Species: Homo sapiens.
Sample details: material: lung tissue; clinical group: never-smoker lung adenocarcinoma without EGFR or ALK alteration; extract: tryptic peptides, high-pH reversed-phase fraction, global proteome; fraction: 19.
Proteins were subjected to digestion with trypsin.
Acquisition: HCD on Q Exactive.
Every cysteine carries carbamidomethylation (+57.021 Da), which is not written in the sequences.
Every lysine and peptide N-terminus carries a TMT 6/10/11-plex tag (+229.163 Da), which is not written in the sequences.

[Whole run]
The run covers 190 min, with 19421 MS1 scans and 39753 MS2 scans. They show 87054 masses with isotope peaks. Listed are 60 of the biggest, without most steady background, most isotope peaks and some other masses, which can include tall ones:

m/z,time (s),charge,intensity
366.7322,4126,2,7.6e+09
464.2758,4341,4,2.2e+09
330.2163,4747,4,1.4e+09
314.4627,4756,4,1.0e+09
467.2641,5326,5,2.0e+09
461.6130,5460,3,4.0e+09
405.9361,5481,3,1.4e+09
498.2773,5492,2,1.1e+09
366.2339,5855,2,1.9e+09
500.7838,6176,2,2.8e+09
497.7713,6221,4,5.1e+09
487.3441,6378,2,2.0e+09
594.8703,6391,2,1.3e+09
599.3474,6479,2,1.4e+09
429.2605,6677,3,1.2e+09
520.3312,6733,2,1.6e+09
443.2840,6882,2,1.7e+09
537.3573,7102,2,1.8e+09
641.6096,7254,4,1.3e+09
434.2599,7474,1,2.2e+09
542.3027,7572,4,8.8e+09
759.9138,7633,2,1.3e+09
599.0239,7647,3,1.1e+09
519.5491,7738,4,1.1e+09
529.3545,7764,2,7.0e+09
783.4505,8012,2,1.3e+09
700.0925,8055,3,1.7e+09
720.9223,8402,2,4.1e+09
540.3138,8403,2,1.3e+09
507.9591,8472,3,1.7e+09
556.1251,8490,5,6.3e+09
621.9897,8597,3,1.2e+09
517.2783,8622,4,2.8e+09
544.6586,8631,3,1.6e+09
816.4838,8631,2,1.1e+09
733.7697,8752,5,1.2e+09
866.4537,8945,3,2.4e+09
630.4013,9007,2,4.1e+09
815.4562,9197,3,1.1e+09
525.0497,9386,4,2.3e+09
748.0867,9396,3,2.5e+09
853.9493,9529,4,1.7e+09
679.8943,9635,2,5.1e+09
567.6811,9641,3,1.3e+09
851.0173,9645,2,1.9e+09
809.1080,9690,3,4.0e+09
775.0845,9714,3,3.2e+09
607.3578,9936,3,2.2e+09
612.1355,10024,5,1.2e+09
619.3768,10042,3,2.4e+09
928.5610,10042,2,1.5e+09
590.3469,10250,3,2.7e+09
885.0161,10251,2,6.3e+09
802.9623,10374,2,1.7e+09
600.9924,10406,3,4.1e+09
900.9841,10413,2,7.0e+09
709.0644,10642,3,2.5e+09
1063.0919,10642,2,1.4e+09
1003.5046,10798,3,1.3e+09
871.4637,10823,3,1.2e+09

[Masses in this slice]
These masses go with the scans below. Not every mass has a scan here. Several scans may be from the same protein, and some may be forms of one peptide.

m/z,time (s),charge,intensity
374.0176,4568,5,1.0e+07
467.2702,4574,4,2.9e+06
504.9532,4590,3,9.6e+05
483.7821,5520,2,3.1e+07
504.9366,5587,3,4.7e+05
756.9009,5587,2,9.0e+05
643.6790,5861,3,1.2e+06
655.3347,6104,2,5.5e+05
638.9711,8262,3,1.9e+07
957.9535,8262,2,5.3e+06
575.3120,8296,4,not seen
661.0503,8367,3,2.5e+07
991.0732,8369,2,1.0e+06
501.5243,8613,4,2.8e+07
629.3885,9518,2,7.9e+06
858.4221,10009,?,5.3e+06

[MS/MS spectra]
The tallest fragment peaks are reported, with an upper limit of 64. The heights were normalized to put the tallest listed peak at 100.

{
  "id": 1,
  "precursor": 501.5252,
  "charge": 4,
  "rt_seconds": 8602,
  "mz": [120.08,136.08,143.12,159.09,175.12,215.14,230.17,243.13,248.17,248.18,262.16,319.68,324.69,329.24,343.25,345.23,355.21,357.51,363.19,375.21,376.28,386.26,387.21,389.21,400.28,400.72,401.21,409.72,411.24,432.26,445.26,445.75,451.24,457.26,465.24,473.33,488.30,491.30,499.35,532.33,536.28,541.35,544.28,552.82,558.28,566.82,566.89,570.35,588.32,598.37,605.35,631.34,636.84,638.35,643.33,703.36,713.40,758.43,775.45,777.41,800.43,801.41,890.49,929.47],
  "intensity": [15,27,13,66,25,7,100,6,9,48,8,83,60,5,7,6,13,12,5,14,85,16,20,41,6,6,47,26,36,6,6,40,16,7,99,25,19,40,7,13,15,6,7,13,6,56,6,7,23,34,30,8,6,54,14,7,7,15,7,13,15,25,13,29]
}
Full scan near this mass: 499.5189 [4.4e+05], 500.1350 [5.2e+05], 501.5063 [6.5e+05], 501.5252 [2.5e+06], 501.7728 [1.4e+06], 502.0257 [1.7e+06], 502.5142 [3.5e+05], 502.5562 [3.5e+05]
Ions assigned: 230.17 = cleaved tag; 465.24 = b6(2+); 376.28 = y1; 319.68 = b4(2+); 159.09 = imm W; 638.35 = b4; 401.21 = b5(2+); 491.30 = y2; 605.35 = y3; 929.47 = b6; 136.08 = imm Y; 801.41 = b5; 588.32 = y3-17; 386.26 = b2; 758.43 = y5-17; 643.33 = b9(2+); 262.16 = b3(2+); 775.45 = y5; 558.28 = b7(2+); 329.24 = b1
Possible peptides:
1. VGHDYQWIGLNDK, 0.99
Source protein: Versican core protein (VCAN, P13611)

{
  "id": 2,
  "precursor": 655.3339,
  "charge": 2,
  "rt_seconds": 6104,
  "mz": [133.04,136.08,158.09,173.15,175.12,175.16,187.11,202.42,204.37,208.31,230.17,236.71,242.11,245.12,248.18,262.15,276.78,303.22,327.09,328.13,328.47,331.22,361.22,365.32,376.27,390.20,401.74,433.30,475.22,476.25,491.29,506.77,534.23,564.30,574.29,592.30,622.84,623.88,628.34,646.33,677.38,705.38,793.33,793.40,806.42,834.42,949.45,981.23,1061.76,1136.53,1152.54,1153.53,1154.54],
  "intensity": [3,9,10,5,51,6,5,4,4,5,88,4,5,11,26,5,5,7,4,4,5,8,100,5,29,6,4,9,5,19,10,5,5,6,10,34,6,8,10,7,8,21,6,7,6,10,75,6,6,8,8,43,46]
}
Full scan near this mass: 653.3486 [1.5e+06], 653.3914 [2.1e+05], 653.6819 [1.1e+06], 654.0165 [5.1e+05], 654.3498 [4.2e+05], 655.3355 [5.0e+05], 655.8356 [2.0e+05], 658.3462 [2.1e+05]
Ions assigned: 361.22 = y3; 230.17 = cleaved tag; 949.45 = b6; 175.12 = y1; 592.30 = b3; 705.38 = b4; 476.25 = y4; 245.12 = y2-17; 834.42 = b5; 158.09 = y1-17; 574.29 = b3-18; 677.38 = a4; 331.22 = b1; 646.33 = prec-18(2+); 303.22 = a1; 564.30 = a3; 262.15 = y2; 187.11 = internal VS; 133.04 = imm C(cam)
Possible peptides:
1. TCTIEDVSR, 0.99
Source protein: E3 ubiquitin-protein ligase UHRF2 (UHRF2, Q96PU4)

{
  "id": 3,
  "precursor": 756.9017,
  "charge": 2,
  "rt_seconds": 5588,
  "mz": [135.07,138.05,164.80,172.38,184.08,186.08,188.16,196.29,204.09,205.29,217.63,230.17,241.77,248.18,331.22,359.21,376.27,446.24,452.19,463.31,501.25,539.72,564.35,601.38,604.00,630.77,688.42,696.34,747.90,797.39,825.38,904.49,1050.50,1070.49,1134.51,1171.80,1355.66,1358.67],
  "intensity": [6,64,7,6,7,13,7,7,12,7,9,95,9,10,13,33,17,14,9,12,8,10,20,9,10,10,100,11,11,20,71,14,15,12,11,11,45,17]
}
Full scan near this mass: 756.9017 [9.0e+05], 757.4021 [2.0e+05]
Ions assigned: 688.42 = y4; 230.17 = cleaved tag; 825.38 = b5; 359.21 = b1; 797.39 = a5; 376.27 = y1; 1050.50 = b7; 904.49 = y6; 446.24 = b2; 331.22 = a1; 463.31 = y2; 747.90 = prec-18(2+); 696.34 = b4
Possible peptides:
1. ESYSEPQSK, 0.99
Source protein: Spatacsin (SPG11, Q96JI7)

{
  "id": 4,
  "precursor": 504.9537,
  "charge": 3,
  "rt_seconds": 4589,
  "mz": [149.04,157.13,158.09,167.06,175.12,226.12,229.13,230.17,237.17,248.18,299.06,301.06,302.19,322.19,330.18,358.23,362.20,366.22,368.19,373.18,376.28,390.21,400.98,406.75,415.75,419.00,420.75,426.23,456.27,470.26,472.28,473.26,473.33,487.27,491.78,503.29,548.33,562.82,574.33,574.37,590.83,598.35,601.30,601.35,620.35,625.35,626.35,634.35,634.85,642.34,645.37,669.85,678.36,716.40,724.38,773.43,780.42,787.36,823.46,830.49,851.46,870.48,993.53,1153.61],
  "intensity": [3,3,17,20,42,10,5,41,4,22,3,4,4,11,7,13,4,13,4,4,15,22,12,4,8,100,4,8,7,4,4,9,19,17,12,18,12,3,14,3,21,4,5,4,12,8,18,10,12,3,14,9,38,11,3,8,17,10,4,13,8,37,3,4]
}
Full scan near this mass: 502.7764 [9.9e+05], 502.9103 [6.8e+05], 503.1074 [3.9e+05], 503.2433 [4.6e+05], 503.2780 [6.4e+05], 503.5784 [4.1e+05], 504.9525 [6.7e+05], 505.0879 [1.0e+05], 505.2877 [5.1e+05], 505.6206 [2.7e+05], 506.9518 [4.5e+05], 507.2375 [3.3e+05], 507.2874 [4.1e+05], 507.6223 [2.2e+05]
Ions assigned: 175.12 = y1; 230.17 = cleaved tag; 870.48 = y10; 390.21 = y4; 590.83 = b10(2+); 503.29 = y5; 626.35 = b3-17; 158.09 = y1-17; 780.42 = b5-17; 487.27 = b2; 645.37 = y7; 574.33 = y6; 358.23 = b1; 634.85 = b11(2+) iso1; 322.19 = b3(2+); 716.40 = y8; 226.12 = internal PGA; 634.35 = b11(2+); 625.35 = b11-18(2+); 426.23 = b6-17(2+); 851.46 = b6-17; 773.43 = y9; 229.13 = y2-17; 368.19 = internal PGAAA; 362.20 = b4-17(2+); 470.26 = b7(2+); 373.18 = y4-17; 993.53 = b8-17
Possible peptides:
1. QERPGAAAIGSAR, 0.99
Source protein: Ataxin-2-like protein (ATXN2L, Q8WWM7)

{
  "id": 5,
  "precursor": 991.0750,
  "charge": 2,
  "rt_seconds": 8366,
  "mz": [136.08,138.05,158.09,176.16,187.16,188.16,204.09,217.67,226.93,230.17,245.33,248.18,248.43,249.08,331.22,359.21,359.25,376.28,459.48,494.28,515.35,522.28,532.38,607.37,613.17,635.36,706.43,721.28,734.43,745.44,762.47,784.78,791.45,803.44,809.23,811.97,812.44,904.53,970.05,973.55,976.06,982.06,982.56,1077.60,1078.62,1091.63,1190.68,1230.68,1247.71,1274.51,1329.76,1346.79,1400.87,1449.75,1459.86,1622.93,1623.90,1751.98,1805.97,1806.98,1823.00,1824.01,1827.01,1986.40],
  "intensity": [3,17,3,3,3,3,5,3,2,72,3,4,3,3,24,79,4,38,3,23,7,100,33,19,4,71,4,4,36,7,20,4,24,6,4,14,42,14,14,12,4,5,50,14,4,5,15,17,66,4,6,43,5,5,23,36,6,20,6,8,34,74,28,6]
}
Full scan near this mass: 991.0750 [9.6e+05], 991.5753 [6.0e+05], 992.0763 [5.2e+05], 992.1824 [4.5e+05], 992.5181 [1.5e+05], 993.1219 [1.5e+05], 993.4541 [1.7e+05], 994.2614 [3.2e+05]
Ions assigned: 522.28 = b2; 359.21 = b1; 230.17 = cleaved tag; 635.36 = b3; 1247.71 = y9; 982.56 = prec-17(2+); 1346.79 = y10; 376.28 = y1; 734.43 = b4; 1622.93 = y12; 532.38 = y2; 331.22 = a1; 791.45 = b5; 1459.86 = y11; 494.28 = a2; 762.47 = y4; 607.37 = a3; 1230.68 = y9-17; 1190.68 = y8; 904.53 = b6; 811.97 = y12(2+); 1077.60 = y7; 973.55 = b7-18; 745.44 = y4-17; 515.35 = y2-17; 1329.76 = y10-17; 803.44 = b12(2+); 982.06 = prec-18(2+); 359.25 = y1-17; 706.43 = a4; 136.08 = imm Y
Possible peptides:
1. EYIVGLSVETERK, 0.99
Source protein: Coatomer subunit alpha (COPA, P53621)

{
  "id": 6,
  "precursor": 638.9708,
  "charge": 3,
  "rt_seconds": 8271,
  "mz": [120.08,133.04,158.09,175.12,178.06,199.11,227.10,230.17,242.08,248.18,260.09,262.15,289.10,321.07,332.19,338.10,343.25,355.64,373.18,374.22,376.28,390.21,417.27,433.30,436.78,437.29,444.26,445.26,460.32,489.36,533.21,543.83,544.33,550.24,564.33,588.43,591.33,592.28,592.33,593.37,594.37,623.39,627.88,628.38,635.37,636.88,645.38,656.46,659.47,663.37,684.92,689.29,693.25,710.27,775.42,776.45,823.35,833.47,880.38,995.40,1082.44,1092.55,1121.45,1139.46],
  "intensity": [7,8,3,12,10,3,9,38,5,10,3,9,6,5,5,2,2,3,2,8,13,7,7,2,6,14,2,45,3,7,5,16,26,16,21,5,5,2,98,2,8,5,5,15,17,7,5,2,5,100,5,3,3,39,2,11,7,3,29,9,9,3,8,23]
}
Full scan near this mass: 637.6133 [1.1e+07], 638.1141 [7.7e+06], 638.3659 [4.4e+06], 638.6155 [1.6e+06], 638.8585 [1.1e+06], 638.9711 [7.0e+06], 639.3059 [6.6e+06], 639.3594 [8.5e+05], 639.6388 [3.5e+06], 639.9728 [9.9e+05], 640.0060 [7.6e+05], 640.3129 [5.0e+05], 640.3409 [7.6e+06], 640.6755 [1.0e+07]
Ions assigned: 663.37 = b5; 592.33 = b4; 445.26 = b3; 710.27 = y5; 230.17 = cleaved tag; 880.38 = y7; 1139.46 = y10; 564.33 = a4; 635.37 = a5; 550.24 = y4; 175.12 = y1; 776.45 = b6; 262.15 = y2; 1082.44 = y9; 995.40 = y8; 374.22 = b2; 133.04 = imm C(cam); 1121.45 = y10-18; 390.21 = y3; 417.27 = a3; 120.08 = imm F; 823.35 = y6; 289.10 = internal CQ; 242.08 = internal GSD-18; 321.07 = internal CC; 533.21 = y4-17; 1092.55 = b10; 833.47 = b7; 355.64 = y5(2+); 693.25 = y5-17; 158.09 = y1-17; 260.09 = internal GSD; 373.18 = y3-17
Possible peptides:
1. GSAFAIGSDGLCCQSR, 0.99
Source protein: ATP-dependent RNA helicase DDX1 (DDX1, Q92499)

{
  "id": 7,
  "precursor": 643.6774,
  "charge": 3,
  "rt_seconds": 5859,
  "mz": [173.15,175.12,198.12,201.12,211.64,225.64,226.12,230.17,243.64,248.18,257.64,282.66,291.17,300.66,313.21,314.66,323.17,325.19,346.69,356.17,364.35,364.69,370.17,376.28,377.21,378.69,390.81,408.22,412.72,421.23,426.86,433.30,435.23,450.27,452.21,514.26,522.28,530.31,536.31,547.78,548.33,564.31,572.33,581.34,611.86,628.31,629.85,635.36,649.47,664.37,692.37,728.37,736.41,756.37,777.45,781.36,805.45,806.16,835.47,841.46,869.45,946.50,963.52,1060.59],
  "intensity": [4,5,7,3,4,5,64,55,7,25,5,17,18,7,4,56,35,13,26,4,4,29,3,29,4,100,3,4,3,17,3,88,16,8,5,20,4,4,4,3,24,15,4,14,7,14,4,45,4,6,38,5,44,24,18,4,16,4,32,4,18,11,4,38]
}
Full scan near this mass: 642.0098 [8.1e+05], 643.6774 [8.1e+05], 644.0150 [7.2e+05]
Ions assigned: 378.69 = b4(2+); 433.30 = y2; 226.12 = internal PQ; 314.66 = b3(2+); 230.17 = cleaved tag; 635.36 = y4; 736.41 = y5; 692.37 = b4-64; 1060.59 = y8; 835.47 = y6; 376.28 = y1; 756.37 = b4; 548.33 = y3; 514.26 = b2; 869.45 = b5; 435.23 = b5(2+); 805.45 = b5-64; 564.31 = b3-64; 628.31 = b3; 325.19 = internal PQV; 946.50 = y7-17; 450.27 = b2-64; 198.12 = internal PQ-28; 257.64 = b2(2+); 728.37 = a4; 963.52 = y7; 522.28 = y8-17(2+); 530.31 = y3-18; 377.21 = b1; 841.46 = a5; 201.12 = internal VT; 547.78 = b7(2+); 370.17 = b4-17(2+)
Possible peptides:
1. M(+15.99)HNQIPQVTSDGK, 0.99
Source protein: ATP-dependent RNA helicase DDX1 (DDX1, Q92499)

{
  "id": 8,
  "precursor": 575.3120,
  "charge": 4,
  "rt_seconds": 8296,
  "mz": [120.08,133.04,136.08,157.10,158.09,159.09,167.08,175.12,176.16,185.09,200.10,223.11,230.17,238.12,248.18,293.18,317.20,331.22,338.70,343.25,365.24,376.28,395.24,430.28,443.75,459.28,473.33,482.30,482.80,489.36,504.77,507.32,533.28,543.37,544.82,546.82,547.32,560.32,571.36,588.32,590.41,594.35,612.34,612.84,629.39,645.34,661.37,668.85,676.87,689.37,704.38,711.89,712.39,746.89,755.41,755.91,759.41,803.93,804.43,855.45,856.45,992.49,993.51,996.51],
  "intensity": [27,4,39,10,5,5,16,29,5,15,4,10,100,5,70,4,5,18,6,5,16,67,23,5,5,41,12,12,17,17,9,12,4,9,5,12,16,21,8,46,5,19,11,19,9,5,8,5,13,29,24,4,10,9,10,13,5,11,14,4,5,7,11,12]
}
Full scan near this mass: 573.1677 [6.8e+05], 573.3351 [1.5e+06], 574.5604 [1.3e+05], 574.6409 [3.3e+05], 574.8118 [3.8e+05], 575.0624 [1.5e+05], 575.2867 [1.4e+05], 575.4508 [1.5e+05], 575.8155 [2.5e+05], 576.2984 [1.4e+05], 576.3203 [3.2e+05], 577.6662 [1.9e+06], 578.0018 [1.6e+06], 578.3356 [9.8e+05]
Ions assigned: 230.17 = cleaved tag; 376.28 = y1; 588.32 = b3; 459.28 = b2; 689.37 = b4; 120.08 = imm F; 560.32 = a3; 612.84 = y8(2+) iso1; 331.22 = b1; 482.80 = y6(2+) iso1; 547.32 = y7(2+) iso1; 804.43 = y12(2+) iso1; 755.91 = y11(2+) iso1; 482.30 = y6(2+); 546.82 = y7(2+); 612.34 = y8(2+); 803.93 = y12(2+); 712.39 = y10(2+) iso1; 755.41 = y11(2+); 629.39 = y3-17; 746.89 = y11-17(2+); 661.37 = a4; 856.45 = b6-18 iso1; 855.45 = b6-18; 711.89 = y10(2+)
Possible peptides:
1. TQETPSAQMEGFLNRK picked at isotope +3, 0.99
Source protein: Spectrin beta chain, non-erythrocytic 1 (SPTBN1, Q01082)

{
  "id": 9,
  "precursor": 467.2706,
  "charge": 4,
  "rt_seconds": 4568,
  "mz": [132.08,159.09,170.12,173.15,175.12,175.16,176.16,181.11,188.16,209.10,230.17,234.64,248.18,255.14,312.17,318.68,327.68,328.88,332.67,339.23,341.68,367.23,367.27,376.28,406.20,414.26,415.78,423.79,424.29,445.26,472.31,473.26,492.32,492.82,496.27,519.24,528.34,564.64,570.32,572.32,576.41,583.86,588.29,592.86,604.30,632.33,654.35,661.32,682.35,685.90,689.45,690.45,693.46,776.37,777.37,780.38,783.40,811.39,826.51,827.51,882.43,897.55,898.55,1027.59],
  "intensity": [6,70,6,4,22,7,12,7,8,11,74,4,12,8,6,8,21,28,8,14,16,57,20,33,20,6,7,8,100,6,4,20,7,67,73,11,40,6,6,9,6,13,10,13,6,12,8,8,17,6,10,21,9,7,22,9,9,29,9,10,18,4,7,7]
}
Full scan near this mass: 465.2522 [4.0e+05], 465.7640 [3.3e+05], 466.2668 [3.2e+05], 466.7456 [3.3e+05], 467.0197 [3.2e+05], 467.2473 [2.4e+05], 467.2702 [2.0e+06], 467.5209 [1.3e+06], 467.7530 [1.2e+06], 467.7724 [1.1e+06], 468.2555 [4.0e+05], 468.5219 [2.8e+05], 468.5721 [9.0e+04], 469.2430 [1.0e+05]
Ions assigned: 424.29 = y3(2+); 230.17 = cleaved tag; 496.27 = b2; 159.09 = imm W; 492.82 = y4(2+); 367.23 = b1; 528.34 = y5(2+); 376.28 = y1; 811.39 = b4; 328.88 = y4(3+); 367.27 = y2(2+); 406.20 = b4(2+); 882.43 = b5; 682.35 = b3; 341.68 = b3(2+); 339.23 = a1; 583.86 = y6-18(2+); 592.86 = y6(2+); 209.10 = internal AH; 783.40 = a4; 332.67 = b3-18(2+); 181.11 = internal AH-28; 415.78 = y3-17(2+); 685.90 = y7(2+); 472.31 = internal NK
Possible peptides:
1. HEWEAHNKK, 0.99
Source protein: Spectrin beta chain, non-erythrocytic 1 (SPTBN1, Q01082)
Probably mixed in: DGAMGPR [z=2] - 175.12 = y1; 473.26 = b3; 588.29 = y6; 604.30 = b4; 661.32 = b5

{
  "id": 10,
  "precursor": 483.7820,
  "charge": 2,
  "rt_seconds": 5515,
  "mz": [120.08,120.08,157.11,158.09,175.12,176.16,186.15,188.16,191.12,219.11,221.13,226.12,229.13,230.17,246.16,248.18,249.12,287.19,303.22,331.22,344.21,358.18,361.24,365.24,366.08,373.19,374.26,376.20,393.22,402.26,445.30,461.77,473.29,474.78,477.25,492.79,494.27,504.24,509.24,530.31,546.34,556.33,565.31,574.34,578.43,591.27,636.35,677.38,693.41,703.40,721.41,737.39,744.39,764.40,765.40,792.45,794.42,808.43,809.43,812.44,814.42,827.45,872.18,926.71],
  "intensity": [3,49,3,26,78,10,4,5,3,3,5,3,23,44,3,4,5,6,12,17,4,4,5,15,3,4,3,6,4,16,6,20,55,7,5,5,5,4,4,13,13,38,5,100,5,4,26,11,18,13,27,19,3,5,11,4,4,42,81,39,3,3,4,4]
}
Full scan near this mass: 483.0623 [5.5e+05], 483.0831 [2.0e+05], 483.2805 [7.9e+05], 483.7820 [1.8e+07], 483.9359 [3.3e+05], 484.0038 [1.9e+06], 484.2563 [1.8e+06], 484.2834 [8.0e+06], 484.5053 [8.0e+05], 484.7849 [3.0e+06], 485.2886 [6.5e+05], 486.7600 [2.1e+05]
Ions assigned: 574.34 = b4; 175.12 = y1; 473.29 = b3; 120.08 = imm F; 230.17 = cleaved tag; 556.33 = b4-18; 721.41 = b5; 158.09 = y1-17; 636.35 = y6; 229.13 = y2-17; 693.41 = a5; 331.22 = b1; 402.26 = b2; 546.34 = a4; 703.40 = b5-18; 303.22 = a1; 474.78 = prec-18(2+); 445.30 = a3; 376.20 = y3-17; 249.12 = internal TF; 221.13 = internal TF-28; 477.25 = y4-17; 565.31 = y5; 494.27 = y4; 792.45 = b6; 393.22 = y3; 374.26 = a2; 191.12 = internal FA-28; 246.16 = y2; 219.11 = internal FA; 157.11 = y1-18
Possible peptides:
1. TAATFAR, 0.99
Source protein: Coatomer subunit alpha (COPA, P53621)

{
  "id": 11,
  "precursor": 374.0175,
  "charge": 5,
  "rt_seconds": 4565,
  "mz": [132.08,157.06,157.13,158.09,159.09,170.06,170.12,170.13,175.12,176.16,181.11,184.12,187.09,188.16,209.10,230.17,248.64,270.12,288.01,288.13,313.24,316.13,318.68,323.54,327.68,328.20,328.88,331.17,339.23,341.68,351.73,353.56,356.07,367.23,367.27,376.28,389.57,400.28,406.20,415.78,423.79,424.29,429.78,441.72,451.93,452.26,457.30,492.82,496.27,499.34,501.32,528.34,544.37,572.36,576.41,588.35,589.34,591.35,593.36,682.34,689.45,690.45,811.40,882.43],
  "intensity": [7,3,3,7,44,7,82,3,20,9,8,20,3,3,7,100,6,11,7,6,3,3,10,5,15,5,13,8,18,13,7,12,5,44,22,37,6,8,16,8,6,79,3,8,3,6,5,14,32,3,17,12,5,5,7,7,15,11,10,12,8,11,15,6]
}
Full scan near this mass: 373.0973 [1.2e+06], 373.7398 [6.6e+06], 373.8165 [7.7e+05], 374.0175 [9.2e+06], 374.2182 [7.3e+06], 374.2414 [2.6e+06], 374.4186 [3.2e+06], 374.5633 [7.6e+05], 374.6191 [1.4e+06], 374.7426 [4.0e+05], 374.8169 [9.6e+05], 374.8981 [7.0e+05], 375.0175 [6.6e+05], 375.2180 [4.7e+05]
Same neutral mass as scan 9, in a different charge state and at about the same time. Recurring here: scan 9's b4(2+), b5, y1, y2(2+), y3(2+), y4(2+), y4(3+) and y5(2+).
Ions assigned: 230.17 = cleaved tag; 424.29 = y3(2+); 367.23 = b1; 159.09 = imm W; 376.28 = y1; 496.27 = b2; 367.27 = y2(2+); 184.12 = b1(2+); 339.23 = a1; 406.20 = b4(2+); 811.40 = b4; 492.82 = y4(2+); 328.88 = y4(3+); 341.68 = b3(2+); 528.34 = y5(2+); 181.11 = internal AH-28; 415.78 = y3-17(2+); 441.72 = b5(2+); 209.10 = internal AH; 882.43 = b5; 248.64 = b2(2+); 288.13 = internal EW-28; 316.13 = internal EW
Possible peptides:
1. HEWEAHNKK, 0.99
Source protein: Spectrin beta chain, non-erythrocytic 1 (SPTBN1, Q01082)

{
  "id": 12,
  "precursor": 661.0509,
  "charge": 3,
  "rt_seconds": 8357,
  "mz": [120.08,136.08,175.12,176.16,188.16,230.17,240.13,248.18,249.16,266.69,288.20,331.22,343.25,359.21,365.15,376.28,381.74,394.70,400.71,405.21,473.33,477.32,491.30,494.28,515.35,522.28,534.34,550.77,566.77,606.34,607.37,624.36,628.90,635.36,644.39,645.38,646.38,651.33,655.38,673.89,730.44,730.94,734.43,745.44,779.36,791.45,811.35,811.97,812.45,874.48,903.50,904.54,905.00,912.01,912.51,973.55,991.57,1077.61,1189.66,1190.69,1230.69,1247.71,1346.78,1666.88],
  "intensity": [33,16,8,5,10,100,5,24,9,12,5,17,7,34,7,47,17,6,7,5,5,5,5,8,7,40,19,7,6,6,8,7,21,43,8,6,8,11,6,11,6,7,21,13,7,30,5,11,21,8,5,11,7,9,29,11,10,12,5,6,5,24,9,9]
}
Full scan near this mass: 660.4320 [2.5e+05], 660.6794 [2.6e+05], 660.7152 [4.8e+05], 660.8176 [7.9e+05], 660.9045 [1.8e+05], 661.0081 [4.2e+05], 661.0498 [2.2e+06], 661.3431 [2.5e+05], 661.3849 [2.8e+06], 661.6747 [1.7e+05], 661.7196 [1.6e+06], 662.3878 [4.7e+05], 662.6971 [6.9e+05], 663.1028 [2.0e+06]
Same neutral mass as scan 5, in a different charge state and at about the same time. Recurring here: that scan's b5, b6, y1, y7, y8, y9, y10 and y12(2+).
Ions assigned: 230.17 = cleaved tag; 376.28 = y1; 635.36 = b3; 522.28 = b2; 359.21 = b1; 791.45 = b5; 1247.71 = y9; 734.43 = b4; 331.22 = y3(2+); 381.74 = y4(2+); 136.08 = imm Y; 745.44 = y4-17; 1077.61 = y7; 266.69 = y2(2+); 673.89 = y10(2+); 904.54 = b6; 973.55 = b7-18; 811.97 = y12(2+); 991.57 = b7; 1346.78 = y10; 607.37 = a3; 644.39 = y3-17; 494.28 = a2; 874.48 = y5-17; 624.36 = y9(2+); 730.94 = y11(2+) iso1; 515.35 = y2-17; 730.44 = y11(2+); 655.38 = prec-17(3+); 1190.69 = y8; 1230.69 = y9-17
Possible peptides:
1. EYIVGLSVETERK, 0.99
Source protein: Coatomer subunit alpha (COPA, P53621)

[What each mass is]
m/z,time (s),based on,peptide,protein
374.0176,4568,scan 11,HEWEAHNKK,SPTBN1
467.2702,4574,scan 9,HEWEAHNKK,SPTBN1
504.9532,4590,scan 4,QERPGAAAIGSAR,ATXN2L
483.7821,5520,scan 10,TAATFAR,COPA
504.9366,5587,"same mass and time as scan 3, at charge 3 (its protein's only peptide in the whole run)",ESYSEPQSK,SPG11 (rests on one peptide)
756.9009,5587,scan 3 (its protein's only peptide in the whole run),ESYSEPQSK,SPG11 (rests on one peptide)
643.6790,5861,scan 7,M(+15.99)HNQIPQVTSDGK,DDX1
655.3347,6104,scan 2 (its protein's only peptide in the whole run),TCTIEDVSR,UHRF2 (rests on one peptide)
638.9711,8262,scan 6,GSAFAIGSDGLCCQSR,DDX1
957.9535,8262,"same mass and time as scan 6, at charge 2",GSAFAIGSDGLCCQSR,DDX1
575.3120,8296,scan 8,TQETPSAQMEGFLNRK picked at isotope +3,SPTBN1
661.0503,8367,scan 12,EYIVGLSVETERK,COPA
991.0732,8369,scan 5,EYIVGLSVETERK,COPA
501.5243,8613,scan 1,VGHDYQWIGLNDK,VCAN
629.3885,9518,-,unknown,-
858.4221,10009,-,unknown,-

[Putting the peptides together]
- Scans 5, 10 and 12: 2 peptides of Coatomer subunit alpha (COPA, P53621). These scans cover residues 1059-1071 and 1120-1126 of its 1224 residues.
- Scans 6 and 7: 2 peptides of ATP-dependent RNA helicase DDX1 (DDX1, Q92499). These scans cover residues 99-114 and 387-399 of its 740 residues.
- Scans 8, 9 and 11: 2 peptides of Spectrin beta chain, non-erythrocytic 1 (SPTBN1, Q01082). These scans cover residues 2192-2216 of its 2364 residues.